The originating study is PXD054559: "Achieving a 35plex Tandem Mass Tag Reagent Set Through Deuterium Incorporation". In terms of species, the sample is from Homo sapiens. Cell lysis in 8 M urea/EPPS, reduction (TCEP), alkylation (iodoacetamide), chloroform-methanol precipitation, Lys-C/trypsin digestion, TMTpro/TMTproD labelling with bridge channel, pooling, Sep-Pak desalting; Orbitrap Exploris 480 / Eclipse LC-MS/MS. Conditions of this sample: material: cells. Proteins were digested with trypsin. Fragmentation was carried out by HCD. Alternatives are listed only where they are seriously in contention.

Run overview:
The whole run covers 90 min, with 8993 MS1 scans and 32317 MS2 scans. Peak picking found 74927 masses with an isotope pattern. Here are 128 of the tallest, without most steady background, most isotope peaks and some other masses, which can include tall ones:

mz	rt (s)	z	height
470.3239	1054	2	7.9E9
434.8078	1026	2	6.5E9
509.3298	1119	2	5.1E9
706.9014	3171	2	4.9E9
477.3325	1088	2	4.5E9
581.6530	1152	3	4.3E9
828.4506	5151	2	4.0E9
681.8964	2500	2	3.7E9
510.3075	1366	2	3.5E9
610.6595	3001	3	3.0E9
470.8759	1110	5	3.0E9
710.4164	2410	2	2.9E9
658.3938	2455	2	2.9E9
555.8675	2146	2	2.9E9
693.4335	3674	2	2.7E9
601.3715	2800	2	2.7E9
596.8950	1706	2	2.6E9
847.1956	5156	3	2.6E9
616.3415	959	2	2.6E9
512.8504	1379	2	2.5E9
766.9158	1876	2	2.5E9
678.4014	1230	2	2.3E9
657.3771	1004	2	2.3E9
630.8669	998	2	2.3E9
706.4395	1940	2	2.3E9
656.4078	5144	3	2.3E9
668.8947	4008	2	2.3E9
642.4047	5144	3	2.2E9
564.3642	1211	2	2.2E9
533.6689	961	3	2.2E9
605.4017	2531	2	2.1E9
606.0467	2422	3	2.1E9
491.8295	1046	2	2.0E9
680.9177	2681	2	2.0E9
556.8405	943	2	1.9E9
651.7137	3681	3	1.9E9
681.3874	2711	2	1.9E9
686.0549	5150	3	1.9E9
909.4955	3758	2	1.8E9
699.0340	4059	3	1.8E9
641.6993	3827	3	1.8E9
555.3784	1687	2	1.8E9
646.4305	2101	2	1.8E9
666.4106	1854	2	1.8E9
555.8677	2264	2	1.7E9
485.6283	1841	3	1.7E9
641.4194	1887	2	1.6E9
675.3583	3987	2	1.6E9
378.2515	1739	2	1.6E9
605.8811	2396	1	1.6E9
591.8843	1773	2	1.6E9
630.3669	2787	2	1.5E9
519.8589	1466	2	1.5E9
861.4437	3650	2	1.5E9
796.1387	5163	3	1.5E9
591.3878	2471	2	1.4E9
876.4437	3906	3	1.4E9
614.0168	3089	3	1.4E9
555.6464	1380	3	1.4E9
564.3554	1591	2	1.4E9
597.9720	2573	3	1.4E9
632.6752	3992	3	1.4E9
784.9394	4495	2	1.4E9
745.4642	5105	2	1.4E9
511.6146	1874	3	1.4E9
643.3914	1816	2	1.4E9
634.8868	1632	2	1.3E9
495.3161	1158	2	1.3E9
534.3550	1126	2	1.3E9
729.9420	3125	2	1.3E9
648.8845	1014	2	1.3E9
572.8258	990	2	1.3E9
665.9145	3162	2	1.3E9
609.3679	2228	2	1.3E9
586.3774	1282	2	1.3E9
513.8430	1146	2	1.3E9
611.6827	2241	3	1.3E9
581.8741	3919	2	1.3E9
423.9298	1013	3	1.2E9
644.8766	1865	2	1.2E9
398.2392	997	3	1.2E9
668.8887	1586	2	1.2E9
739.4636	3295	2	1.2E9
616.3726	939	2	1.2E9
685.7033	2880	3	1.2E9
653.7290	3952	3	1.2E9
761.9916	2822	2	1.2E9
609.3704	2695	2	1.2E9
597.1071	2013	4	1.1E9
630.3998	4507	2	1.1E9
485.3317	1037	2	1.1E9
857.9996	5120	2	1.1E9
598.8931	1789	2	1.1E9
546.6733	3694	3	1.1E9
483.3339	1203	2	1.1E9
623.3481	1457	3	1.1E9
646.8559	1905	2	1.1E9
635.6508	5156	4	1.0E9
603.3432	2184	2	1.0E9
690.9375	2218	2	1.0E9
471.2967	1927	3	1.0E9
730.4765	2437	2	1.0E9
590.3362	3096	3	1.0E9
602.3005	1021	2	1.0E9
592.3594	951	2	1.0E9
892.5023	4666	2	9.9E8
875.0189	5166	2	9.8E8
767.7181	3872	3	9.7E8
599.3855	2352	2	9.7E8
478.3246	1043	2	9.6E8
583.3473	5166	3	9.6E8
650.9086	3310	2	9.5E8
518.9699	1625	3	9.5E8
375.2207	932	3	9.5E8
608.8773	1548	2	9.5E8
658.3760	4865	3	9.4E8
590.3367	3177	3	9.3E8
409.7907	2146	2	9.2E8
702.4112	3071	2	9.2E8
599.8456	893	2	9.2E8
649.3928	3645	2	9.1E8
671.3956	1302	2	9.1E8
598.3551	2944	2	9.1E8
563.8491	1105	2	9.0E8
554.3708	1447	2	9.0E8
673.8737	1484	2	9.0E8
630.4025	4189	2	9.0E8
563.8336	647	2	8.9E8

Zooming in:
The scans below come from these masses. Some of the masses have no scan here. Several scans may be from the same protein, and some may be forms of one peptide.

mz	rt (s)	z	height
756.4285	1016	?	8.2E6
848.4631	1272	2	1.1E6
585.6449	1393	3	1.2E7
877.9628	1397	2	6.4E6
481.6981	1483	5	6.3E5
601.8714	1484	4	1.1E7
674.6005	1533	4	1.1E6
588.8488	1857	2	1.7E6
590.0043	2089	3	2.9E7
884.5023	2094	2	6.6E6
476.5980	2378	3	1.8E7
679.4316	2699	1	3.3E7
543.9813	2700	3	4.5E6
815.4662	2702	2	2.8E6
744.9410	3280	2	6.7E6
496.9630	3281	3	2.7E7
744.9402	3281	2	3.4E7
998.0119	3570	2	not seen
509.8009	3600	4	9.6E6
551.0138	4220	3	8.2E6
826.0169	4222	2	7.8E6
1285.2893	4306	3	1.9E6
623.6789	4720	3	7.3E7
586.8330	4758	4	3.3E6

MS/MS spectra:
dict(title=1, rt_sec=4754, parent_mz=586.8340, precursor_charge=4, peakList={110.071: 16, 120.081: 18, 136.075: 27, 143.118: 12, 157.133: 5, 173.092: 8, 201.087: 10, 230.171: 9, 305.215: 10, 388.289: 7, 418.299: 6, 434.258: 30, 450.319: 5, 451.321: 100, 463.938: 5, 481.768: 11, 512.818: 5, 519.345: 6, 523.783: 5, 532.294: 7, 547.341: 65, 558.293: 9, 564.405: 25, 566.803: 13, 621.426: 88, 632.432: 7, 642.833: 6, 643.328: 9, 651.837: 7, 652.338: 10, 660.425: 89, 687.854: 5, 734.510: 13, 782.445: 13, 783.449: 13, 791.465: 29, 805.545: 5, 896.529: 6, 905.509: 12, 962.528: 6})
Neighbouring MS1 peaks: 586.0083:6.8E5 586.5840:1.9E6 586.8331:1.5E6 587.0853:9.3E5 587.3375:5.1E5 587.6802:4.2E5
Sequence: (+304.21)-ELLMNGTSSTAEAIGLK(+304.21) selected as M+1
ID confidence: 99%
Other contenders: none
Protein: Double-stranded RNA-binding protein Staufen homolog 2 (STAU2, Q9NUL3)
Ion assignments: {"451.32": "y1", "660.43": "b3", "621.43": "y3", "547.34": "b2", "434.26": "b1", "791.47": "b4", "564.41": "y2", "734.51": "y4", "905.51": "b5", "305.22": "whole tag", "201.09": "internal AE", "173.09": "internal TA", "632.43": "a3", "962.53": "b6", "519.35": "a2", "805.55": "y5"}

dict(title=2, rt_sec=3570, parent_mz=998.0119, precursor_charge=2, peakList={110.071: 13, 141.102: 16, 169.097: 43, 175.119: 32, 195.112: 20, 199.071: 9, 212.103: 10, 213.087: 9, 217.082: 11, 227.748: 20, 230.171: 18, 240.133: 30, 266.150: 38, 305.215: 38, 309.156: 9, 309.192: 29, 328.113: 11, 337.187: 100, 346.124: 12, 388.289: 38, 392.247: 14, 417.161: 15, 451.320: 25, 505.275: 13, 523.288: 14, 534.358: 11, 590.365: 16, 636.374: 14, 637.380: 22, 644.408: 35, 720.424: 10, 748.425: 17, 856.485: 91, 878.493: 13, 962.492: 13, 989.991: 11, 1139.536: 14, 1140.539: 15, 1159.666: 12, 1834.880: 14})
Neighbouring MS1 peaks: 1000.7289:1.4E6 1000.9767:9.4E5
Sequence: (+304.21)-SMLMEQDPDVAVTVR
ID confidence: 90%
Other contenders: none
Protein: Nucleolar complex protein 3 homolog (NOC3L, Q8WTT2)
Ion assignments: {"856.49": "y8", "305.22": "whole tag", "644.41": "y6", "175.12": "y1", "1140.54": "b7 iso1", "1139.54": "b7", "636.37": "b3", "523.29": "b2", "392.25": "b1", "505.28": "b2-H2O", "328.11": "internal DPD"}

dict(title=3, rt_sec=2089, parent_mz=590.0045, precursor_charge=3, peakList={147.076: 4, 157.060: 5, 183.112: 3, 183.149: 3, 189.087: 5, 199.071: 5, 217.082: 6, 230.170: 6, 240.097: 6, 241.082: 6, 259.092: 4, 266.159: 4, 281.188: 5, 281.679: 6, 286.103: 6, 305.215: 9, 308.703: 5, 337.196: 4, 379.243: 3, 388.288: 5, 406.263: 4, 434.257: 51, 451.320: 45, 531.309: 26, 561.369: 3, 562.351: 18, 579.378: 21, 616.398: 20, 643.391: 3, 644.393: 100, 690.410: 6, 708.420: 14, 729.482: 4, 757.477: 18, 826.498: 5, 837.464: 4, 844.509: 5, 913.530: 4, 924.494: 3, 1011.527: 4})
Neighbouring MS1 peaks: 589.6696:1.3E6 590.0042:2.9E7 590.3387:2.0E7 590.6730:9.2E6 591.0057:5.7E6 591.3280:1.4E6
Sequence: (+304.21)-EPIISSEEQK(+304.21)
ID confidence: 99%
Other contenders: none
Protein: Cilia- and flagella-associated protein 298 (CFAP298, P57076)
Ion assignments: {"644.39": "b3", "434.26": "b1", "451.32": "y1", "531.31": "b2", "579.38": "y2", "616.40": "a3", "757.48": "b4", "562.35": "y2-NH3", "708.42": "y3", "305.22": "whole tag", "217.08": "internal SE", "690.41": "y3-H2O", "281.68": "y2-NH3^2+", "241.08": "internal EE-H2O", "826.50": "b5-H2O", "844.51": "b5", "199.07": "internal SE-H2O", "189.09": "internal SE-CO", "913.53": "b6-H2O", "837.46": "y4", "1011.53": "y6", "406.26": "a1", "729.48": "a4", "259.09": "internal EE", "561.37": "y2-H2O", "924.49": "y5"}

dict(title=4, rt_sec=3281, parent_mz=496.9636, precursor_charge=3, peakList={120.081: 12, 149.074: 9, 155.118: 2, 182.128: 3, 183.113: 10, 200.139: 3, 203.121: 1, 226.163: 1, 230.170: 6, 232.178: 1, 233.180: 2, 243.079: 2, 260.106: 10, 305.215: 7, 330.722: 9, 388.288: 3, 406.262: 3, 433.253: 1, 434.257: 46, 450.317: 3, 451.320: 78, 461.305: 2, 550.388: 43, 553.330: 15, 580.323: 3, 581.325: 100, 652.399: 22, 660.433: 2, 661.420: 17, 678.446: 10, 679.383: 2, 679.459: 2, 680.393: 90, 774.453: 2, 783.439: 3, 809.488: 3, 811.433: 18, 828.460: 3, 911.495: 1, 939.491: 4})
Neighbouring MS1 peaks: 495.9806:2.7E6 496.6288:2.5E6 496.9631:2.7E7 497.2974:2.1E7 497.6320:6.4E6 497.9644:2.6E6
Sequence: (+304.21)-EFVMQVK(+304.21)
ID confidence: 99%
Other contenders: none
Protein: Double-stranded RNA-binding protein Staufen homolog 2 (STAU2, Q9NUL3) (or a close relative)
Ion assignments: {"581.33": "b2", "680.39": "b3", "451.32": "y1", "434.26": "b1", "550.39": "y2", "652.40": "a3", "811.43": "b4", "661.42": "y3-NH3", "553.33": "a2", "120.08": "immonium F", "260.11": "internal MQ", "678.45": "y3", "305.22": "whole tag", "939.49": "b5", "406.26": "a1", "809.49": "y4", "783.44": "a4", "660.43": "y3-H2O", "226.16": "y1^2+", "911.50": "a5"}

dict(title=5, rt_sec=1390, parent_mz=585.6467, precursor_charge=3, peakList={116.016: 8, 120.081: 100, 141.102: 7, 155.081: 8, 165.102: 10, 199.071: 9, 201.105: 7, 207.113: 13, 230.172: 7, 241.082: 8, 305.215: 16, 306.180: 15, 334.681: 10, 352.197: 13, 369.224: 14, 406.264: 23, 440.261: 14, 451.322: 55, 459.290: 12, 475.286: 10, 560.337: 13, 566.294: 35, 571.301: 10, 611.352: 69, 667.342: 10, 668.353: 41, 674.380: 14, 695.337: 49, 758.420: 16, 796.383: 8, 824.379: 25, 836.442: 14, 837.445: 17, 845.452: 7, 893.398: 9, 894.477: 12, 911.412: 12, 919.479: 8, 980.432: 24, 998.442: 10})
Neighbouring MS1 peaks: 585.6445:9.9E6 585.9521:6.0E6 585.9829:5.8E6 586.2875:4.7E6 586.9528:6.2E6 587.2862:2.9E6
Sequence: (+304.21)-PGTNSTGPAPMAPPR
ID confidence: 99%
Other contenders: none
Protein: Transcription intermediary factor 1-beta (TRIM28, Q13263)
Ion assignments: {"668.35": "y6", "305.22": "whole tag", "674.38": "b4", "369.22": "y3", "836.44": "y8", "440.26": "y4", "352.20": "y3-NH3", "560.34": "b3", "459.29": "b2", "334.68": "y6^2+", "571.30": "y5", "919.48": "b7"}

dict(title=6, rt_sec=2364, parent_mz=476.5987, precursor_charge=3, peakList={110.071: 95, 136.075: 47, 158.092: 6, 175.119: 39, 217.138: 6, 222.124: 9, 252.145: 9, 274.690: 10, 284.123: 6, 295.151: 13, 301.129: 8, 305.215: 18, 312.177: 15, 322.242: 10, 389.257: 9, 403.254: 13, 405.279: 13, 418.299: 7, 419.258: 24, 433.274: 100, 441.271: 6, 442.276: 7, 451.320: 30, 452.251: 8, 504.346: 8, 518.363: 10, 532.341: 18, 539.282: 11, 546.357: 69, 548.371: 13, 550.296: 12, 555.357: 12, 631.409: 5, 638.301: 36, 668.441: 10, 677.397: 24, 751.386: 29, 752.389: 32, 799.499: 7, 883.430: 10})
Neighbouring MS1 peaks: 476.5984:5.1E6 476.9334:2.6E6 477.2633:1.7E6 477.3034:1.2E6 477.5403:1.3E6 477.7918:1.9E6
Sequence: (+304.21)-QLMLYYHR
ID confidence: 99%
Other contenders: none
Protein: Cilia- and flagella-associated protein 298 (CFAP298, P57076)
Ion assignments: {"433.27": "b1", "110.07": "immonium H", "546.36": "b2", "136.08": "immonium Y", "175.12": "y1", "638.30": "y4", "751.39": "y5", "677.40": "b3", "305.22": "whole tag", "312.18": "y2", "295.15": "y2-NH3", "405.28": "a1", "518.36": "a2", "301.13": "internal YH", "158.09": "y1-NH3"}

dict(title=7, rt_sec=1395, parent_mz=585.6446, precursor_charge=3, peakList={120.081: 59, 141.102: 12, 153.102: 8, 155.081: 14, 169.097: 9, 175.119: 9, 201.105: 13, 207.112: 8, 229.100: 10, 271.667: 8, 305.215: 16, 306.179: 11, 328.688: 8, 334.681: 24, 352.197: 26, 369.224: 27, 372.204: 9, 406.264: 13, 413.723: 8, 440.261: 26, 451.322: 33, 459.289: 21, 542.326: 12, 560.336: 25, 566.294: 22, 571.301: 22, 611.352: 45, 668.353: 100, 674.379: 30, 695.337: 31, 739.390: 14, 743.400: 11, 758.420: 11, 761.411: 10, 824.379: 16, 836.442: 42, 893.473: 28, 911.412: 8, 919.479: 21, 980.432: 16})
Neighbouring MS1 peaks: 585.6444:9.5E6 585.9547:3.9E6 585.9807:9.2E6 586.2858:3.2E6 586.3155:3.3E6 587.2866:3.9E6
Same precursor as scan 5 and at about the same time. The peaks in common include scan 5's b4, b7, y3, y4, y5, y6, y6^2+ and y8.
Sequence: (+304.21)-PGTNSTGPAPMAPPR
ID confidence: 99%
Other contenders: none
Protein: Transcription intermediary factor 1-beta (TRIM28, Q13263)
Ion assignments: {"668.35": "y6", "836.44": "y8", "674.38": "b4", "893.47": "y9", "369.22": "y3", "352.20": "y3-NH3", "440.26": "y4", "560.34": "b3", "334.68": "y6^2+", "571.30": "y5", "459.29": "b2", "919.48": "b7", "305.22": "whole tag", "739.39": "y7", "155.08": "internal GP", "201.11": "internal PM-CO", "542.33": "b3-H2O", "141.10": "internal PA-CO", "743.40": "b5-H2O", "761.41": "b5", "229.10": "internal PM", "169.10": "internal PA", "175.12": "y1"}

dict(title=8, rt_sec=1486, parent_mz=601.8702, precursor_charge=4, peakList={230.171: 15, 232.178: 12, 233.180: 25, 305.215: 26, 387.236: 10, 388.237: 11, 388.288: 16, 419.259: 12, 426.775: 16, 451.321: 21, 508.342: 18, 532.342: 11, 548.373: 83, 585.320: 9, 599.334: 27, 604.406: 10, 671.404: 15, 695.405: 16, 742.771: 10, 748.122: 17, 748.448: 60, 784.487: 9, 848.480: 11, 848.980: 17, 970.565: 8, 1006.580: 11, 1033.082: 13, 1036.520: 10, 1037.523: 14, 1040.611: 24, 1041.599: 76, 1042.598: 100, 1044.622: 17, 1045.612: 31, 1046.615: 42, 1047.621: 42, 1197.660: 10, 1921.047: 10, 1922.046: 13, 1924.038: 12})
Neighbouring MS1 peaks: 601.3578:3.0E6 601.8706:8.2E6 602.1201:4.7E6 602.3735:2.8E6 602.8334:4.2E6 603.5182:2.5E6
Sequence: (+304.21)-K(+304.21)DTEDINK(+304.21)PK(+304.21)
ID confidence: 90%
Other contenders: none
Protein: Nucleolar complex protein 3 homolog (NOC3L, Q8WTT2)
Ion assignments: {"548.37": "y2", "599.33": "b5^2+", "305.22": "whole tag", "451.32": "y1", "426.78": "b2^2+", "1197.66": "b5", "604.41": "y5^2+"}

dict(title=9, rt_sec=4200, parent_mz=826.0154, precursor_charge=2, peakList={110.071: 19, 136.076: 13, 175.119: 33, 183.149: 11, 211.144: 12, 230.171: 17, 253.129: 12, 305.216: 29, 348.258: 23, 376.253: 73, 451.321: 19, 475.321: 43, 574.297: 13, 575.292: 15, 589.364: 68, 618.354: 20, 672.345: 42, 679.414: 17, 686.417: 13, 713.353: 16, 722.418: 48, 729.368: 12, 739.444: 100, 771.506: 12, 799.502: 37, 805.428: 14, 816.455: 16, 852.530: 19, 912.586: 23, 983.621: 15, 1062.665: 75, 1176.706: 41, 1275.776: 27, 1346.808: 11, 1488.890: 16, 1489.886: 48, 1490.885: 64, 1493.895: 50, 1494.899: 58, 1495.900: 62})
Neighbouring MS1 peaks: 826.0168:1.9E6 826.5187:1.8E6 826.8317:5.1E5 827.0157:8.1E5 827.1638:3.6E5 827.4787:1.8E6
Sequence: (+304.21)-AVNPIIPPTGLVR
ID confidence: 99%
Other contenders: none
Protein: DNA-directed RNA polymerase III subunit RPC6 (POLR3F, Q9H1D9)
Ion assignments: {"739.44": "y7", "1062.67": "y10", "376.25": "b1", "589.36": "b3", "722.42": "y7-NH3", "475.32": "b2", "1176.71": "y11", "799.50": "b5", "175.12": "y1", "305.22": "whole tag", "1275.78": "y12", "348.26": "a1", "912.59": "b6", "852.53": "y8", "686.42": "b4", "211.14": "internal PI", "771.51": "a5", "183.15": "internal PI-CO"}

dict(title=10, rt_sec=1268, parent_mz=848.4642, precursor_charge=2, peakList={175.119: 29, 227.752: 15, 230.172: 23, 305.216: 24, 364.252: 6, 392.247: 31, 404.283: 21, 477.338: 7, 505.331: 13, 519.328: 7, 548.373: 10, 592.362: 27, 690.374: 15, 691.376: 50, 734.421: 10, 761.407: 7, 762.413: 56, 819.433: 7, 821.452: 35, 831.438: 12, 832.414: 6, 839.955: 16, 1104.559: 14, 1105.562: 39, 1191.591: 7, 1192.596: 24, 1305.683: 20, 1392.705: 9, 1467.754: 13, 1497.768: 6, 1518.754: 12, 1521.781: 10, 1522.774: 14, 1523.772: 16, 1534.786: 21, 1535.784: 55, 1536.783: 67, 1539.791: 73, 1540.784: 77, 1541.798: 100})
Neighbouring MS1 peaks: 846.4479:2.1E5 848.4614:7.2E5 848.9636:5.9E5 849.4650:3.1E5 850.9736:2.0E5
Sequence: (+304.21)-SISPTSNSSATIAR
ID confidence: 90%
Other contenders: none
Protein: Double-stranded RNA-binding protein Staufen homolog 2 (STAU2, Q9NUL3)
Ion assignments: {"392.25": "b1", "175.12": "y1", "592.36": "b3", "305.22": "whole tag", "839.96": "p-NH3^2+", "1104.56": "y11", "505.33": "b2", "819.43": "y8", "1191.59": "y12", "477.34": "a2", "364.25": "a1"}

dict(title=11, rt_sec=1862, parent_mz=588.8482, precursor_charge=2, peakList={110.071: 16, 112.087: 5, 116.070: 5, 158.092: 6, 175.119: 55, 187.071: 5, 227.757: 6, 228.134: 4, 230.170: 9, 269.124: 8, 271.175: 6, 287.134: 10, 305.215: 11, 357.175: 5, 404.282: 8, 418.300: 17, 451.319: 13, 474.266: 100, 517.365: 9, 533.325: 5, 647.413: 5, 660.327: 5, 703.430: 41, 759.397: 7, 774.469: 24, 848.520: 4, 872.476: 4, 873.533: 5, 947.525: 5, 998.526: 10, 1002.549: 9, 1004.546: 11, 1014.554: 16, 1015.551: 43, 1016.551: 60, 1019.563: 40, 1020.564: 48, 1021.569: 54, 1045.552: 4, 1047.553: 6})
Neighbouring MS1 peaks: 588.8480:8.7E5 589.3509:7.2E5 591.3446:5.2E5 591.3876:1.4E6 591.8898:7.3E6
Sequence: (+304.21)-LVADAVER
ID confidence: 99%
Other contenders: none
Protein: Kelch-like protein 11 (KLHL11, Q9NVR0)
Ion assignments: {"474.27": "y4", "175.12": "y1", "703.43": "b4", "774.47": "b5", "418.30": "b1", "305.22": "whole tag", "287.13": "y2-NH3", "517.37": "b2", "759.40": "y7", "158.09": "y1-NH3", "112.09": "immonium R-NH3", "873.53": "b6", "357.18": "internal VADA", "660.33": "y6"}

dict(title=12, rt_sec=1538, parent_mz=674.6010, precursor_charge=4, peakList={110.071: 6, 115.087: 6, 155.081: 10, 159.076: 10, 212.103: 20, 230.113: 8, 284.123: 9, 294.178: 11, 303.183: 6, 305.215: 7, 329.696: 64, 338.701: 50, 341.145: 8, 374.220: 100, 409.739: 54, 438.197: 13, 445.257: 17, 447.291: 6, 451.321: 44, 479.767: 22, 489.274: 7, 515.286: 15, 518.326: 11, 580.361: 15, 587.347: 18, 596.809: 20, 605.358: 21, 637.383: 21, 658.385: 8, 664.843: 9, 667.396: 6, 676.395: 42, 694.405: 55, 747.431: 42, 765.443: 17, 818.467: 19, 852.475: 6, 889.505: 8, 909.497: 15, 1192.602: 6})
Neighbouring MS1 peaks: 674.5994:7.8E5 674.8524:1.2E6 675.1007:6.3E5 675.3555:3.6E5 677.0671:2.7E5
Sequence: (+304.21)-AAASAAAASAASGSPGPGEGSAGGEK(+304.21)
ID confidence: 99%
Other contenders: none
Protein: Transcription intermediary factor 1-beta (TRIM28, Q13263)
Ion assignments: {"374.22": "y5-H2O^2+", "694.41": "y4", "338.70": "y4-H2O^2+", "451.32": "y1", "747.43": "b6", "676.40": "b5", "605.36": "b4", "637.38": "y3", "212.10": "internal GPG", "596.81": "y10^2+", "818.47": "b7", "587.35": "b4-H2O", "765.44": "y5", "580.36": "y2", "909.50": "y7", "438.20": "internal PGPGE", "518.33": "b3", "159.08": "internal AS", "155.08": "internal PG", "284.12": "internal PGE", "664.84": "y12-H2O^2+", "341.15": "internal GPGE", "889.51": "b8", "230.11": "internal AAS", "658.39": "b5-H2O", "305.22": "whole tag", "1192.60": "y10", "447.29": "b2", "852.48": "y6"}

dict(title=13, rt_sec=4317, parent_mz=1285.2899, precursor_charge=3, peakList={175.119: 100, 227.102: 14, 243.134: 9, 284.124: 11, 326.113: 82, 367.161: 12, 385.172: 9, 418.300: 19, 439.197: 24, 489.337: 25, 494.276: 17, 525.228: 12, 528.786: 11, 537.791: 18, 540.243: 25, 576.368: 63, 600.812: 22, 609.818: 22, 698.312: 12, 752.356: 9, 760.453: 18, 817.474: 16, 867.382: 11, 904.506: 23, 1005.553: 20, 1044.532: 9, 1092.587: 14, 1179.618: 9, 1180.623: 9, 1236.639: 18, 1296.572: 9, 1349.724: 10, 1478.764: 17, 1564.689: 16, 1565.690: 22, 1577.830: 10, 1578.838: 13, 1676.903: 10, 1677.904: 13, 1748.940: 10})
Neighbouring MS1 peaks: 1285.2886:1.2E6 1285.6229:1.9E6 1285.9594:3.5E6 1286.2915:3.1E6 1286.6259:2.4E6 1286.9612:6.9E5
Sequence: (+304.21)-LASPSGSTSSGLEVVAPEGTSAPGGGPGTLDDSATIC(+47.98)R
ID confidence: 90%
Other contenders: none
Protein: Transcription intermediary factor 1-beta (TRIM28, Q13263)
Ion assignments: {"175.12": "y1", "326.11": "y2", "576.37": "b3", "540.24": "y4", "489.34": "b2", "439.20": "y3", "904.51": "b7", "1565.69": "y16 iso1", "1005.55": "b8", "418.30": "b1", "1236.64": "b11", "760.45": "b5", "1478.76": "b13", "817.47": "b6", "1564.69": "y16", "1092.59": "b9", "227.10": "internal PE", "1578.84": "b14 iso1", "1677.90": "b15 iso1", "698.31": "y6", "284.12": "internal PEG", "1349.72": "b12", "1577.83": "b14", "1676.90": "b15", "385.17": "internal PEGT", "1180.62": "b10 iso1", "1179.62": "b10", "243.13": "internal LE", "1296.57": "y12"}

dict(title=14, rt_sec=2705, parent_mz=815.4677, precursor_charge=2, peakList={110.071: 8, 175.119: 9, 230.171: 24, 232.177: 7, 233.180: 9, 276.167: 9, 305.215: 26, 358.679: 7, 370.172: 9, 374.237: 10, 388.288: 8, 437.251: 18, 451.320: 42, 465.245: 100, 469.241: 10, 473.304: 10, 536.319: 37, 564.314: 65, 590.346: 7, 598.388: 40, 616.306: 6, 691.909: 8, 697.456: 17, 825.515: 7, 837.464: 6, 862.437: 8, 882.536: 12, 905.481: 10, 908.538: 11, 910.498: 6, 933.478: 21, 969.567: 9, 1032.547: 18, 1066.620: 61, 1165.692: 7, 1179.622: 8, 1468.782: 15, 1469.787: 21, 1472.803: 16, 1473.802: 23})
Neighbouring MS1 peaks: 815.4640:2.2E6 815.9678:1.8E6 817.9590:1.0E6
Sequence: (+304.21)-C(+57.02)VPSGGAVFK(+304.21)
ID confidence: 99%
Other contenders: none
Protein: Cilia- and flagella-associated protein 298 (CFAP298, P57076)
Ion assignments: {"465.25": "b1", "564.31": "b2", "1066.62": "y8", "451.32": "y1", "598.39": "y2", "536.32": "a2", "305.22": "whole tag", "933.48": "b7", "1032.55": "b8", "437.25": "a1", "697.46": "y3", "882.54": "y6", "469.24": "internal PSGGAV", "905.48": "a7", "370.17": "internal PSGGA", "969.57": "y7", "862.44": "b6", "1179.62": "b9", "825.52": "y5", "1165.69": "y9"}

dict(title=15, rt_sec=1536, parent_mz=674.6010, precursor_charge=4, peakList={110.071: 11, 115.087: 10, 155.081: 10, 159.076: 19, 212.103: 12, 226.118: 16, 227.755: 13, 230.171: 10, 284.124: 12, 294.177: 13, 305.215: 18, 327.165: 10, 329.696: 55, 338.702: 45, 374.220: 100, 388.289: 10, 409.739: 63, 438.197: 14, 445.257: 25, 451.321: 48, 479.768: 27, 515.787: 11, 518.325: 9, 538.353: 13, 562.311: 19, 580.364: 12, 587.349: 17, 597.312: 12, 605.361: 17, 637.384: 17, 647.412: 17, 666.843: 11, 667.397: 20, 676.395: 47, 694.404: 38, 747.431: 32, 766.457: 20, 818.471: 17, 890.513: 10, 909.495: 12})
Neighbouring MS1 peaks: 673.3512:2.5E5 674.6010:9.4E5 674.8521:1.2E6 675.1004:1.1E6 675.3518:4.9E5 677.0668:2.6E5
Same precursor as scan 12 and at about the same time. Shared peaks include that scan's b5, b6, b7, y1, y2, y3, y4 and y7.
Sequence: (+304.21)-AAASAAAASAASGSPGPGEGSAGGEK(+304.21)
ID confidence: 90%
Other contenders: none
Protein: Transcription intermediary factor 1-beta (TRIM28, Q13263)
Ion assignments: {"374.22": "y5-H2O^2+", "451.32": "y1", "676.40": "b5", "338.70": "y4-H2O^2+", "694.40": "y4", "747.43": "b6", "159.08": "internal AS", "305.22": "whole tag", "637.38": "y3", "605.36": "b4", "818.47": "b7", "587.35": "b4-H2O", "438.20": "internal PGPGE", "284.12": "internal PGE", "212.10": "internal GPG", "909.50": "y7", "580.36": "y2", "155.08": "internal PG", "518.33": "b3"}

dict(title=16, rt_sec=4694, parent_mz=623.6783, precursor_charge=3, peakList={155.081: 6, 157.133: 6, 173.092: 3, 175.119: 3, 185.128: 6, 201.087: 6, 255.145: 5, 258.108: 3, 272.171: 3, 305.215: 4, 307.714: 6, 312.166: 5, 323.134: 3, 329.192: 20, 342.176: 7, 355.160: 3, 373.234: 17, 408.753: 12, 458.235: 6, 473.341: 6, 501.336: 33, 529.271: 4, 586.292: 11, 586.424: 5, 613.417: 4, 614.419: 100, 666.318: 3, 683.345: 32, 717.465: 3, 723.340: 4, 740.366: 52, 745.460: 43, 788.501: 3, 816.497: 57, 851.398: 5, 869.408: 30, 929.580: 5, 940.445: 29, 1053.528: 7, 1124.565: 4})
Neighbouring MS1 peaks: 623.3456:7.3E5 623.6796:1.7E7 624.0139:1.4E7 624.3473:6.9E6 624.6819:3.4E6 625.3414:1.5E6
Sequence: (+304.21)-PVLMALAEGPGAEGPR
ID confidence: 99%
Other contenders: none
Protein: Transcription intermediary factor 1-beta (TRIM28, Q13263)
Ion assignments: {"614.42": "b3", "816.50": "b5", "740.37": "y8", "745.46": "b4", "501.34": "b2", "683.35": "y7", "869.41": "y9", "940.45": "y10", "329.19": "y3", "586.29": "y6", "342.18": "y7^2+", "1053.53": "y11", "473.34": "a2", "185.13": "internal AL", "157.13": "internal AL-CO", "155.08": "internal GP", "201.09": "internal AE", "458.24": "y4", "851.40": "y9-H2O", "255.15": "y2-NH3", "929.58": "b6", "312.17": "y3-NH3", "586.42": "a3", "723.34": "y8-NH3", "1124.57": "y12", "529.27": "y5", "305.22": "whole tag", "175.12": "y1", "666.32": "y7-NH3", "788.50": "a5", "355.16": "internal AEGP", "173.09": "internal AE-CO", "717.47": "a4", "258.11": "internal AEG", "272.17": "y2"}

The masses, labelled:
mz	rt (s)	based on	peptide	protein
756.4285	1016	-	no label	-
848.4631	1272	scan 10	(+304.21)-SISPTSNSSATIAR	STAU2
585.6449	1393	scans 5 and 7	(+304.21)-PGTNSTGPAPMAPPR	TRIM28
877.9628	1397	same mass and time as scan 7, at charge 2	(+304.21)-PGTNSTGPAPMAPPR	TRIM28
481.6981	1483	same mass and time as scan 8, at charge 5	(+304.21)-K(+304.21)DTEDINK(+304.21)PK(+304.21)	NOC3L
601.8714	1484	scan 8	(+304.21)-K(+304.21)DTEDINK(+304.21)PK(+304.21)	NOC3L
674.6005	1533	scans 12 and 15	(+304.21)-AAASAAAASAASGSPGPGEGSAGGEK(+304.21)	TRIM28
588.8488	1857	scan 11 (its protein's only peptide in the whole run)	(+304.21)-LVADAVER	KLHL11 (rests on one peptide)
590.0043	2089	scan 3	(+304.21)-EPIISSEEQK(+304.21)	CFAP298
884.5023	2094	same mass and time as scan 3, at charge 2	(+304.21)-EPIISSEEQK(+304.21)	CFAP298
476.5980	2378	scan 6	(+304.21)-QLMLYYHR	CFAP298
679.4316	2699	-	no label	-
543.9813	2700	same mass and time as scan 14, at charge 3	(+304.21)-C(+57.02)VPSGGAVFK(+304.21)	CFAP298
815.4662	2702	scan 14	(+304.21)-C(+57.02)VPSGGAVFK(+304.21)	CFAP298
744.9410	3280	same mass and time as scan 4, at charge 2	(+304.21)-EFVMQVK(+304.21)	STAU2 (or a close relative)
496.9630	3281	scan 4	(+304.21)-EFVMQVK(+304.21)	STAU2 (or a close relative)
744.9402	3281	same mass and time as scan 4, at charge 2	(+304.21)-EFVMQVK(+304.21)	STAU2 (or a close relative)
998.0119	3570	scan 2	(+304.21)-SMLMEQDPDVAVTVR	NOC3L
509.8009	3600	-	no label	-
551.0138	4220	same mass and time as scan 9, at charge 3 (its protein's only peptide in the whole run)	(+304.21)-AVNPIIPPTGLVR	POLR3F (rests on one peptide)
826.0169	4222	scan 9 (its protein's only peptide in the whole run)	(+304.21)-AVNPIIPPTGLVR	POLR3F (rests on one peptide)
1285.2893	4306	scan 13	(+304.21)-LASPSGSTSSGLEVVAPEGTSAPGGGPGTLDDSATIC(+47.98)R	TRIM28
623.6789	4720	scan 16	(+304.21)-PVLMALAEGPGAEGPR	TRIM28
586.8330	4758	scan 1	(+304.21)-ELLMNGTSSTAEAIGLK(+304.21) selected as M+1	STAU2

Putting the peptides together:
- Scans 1, 4 and 10: 3 peptides of Double-stranded RNA-binding protein Staufen homolog 2 (STAU2, Q9NUL3). These scans cover residues 339-345 and 453-483 of its 570 residues. 1 of the peptides could also come from a close relative.
- Scans 2 and 8: 2 peptides of Nucleolar complex protein 3 homolog (NOC3L, Q8WTT2). These scans cover residues 241-255 and 436-445 of its 800 residues.
- Scans 3, 6 and 14: 3 peptides of Cilia- and flagella-associated protein 298 (CFAP298, P57076). These scans cover residues 83-92 and 231-248 of its 290 residues.
- Scans 5, 7, 12, 13, 15 and 16: 4 peptides of Transcription intermediary factor 1-beta (TRIM28, Q13263). These scans cover residues 6-31, 413-427 and 576-629 of its 835 residues.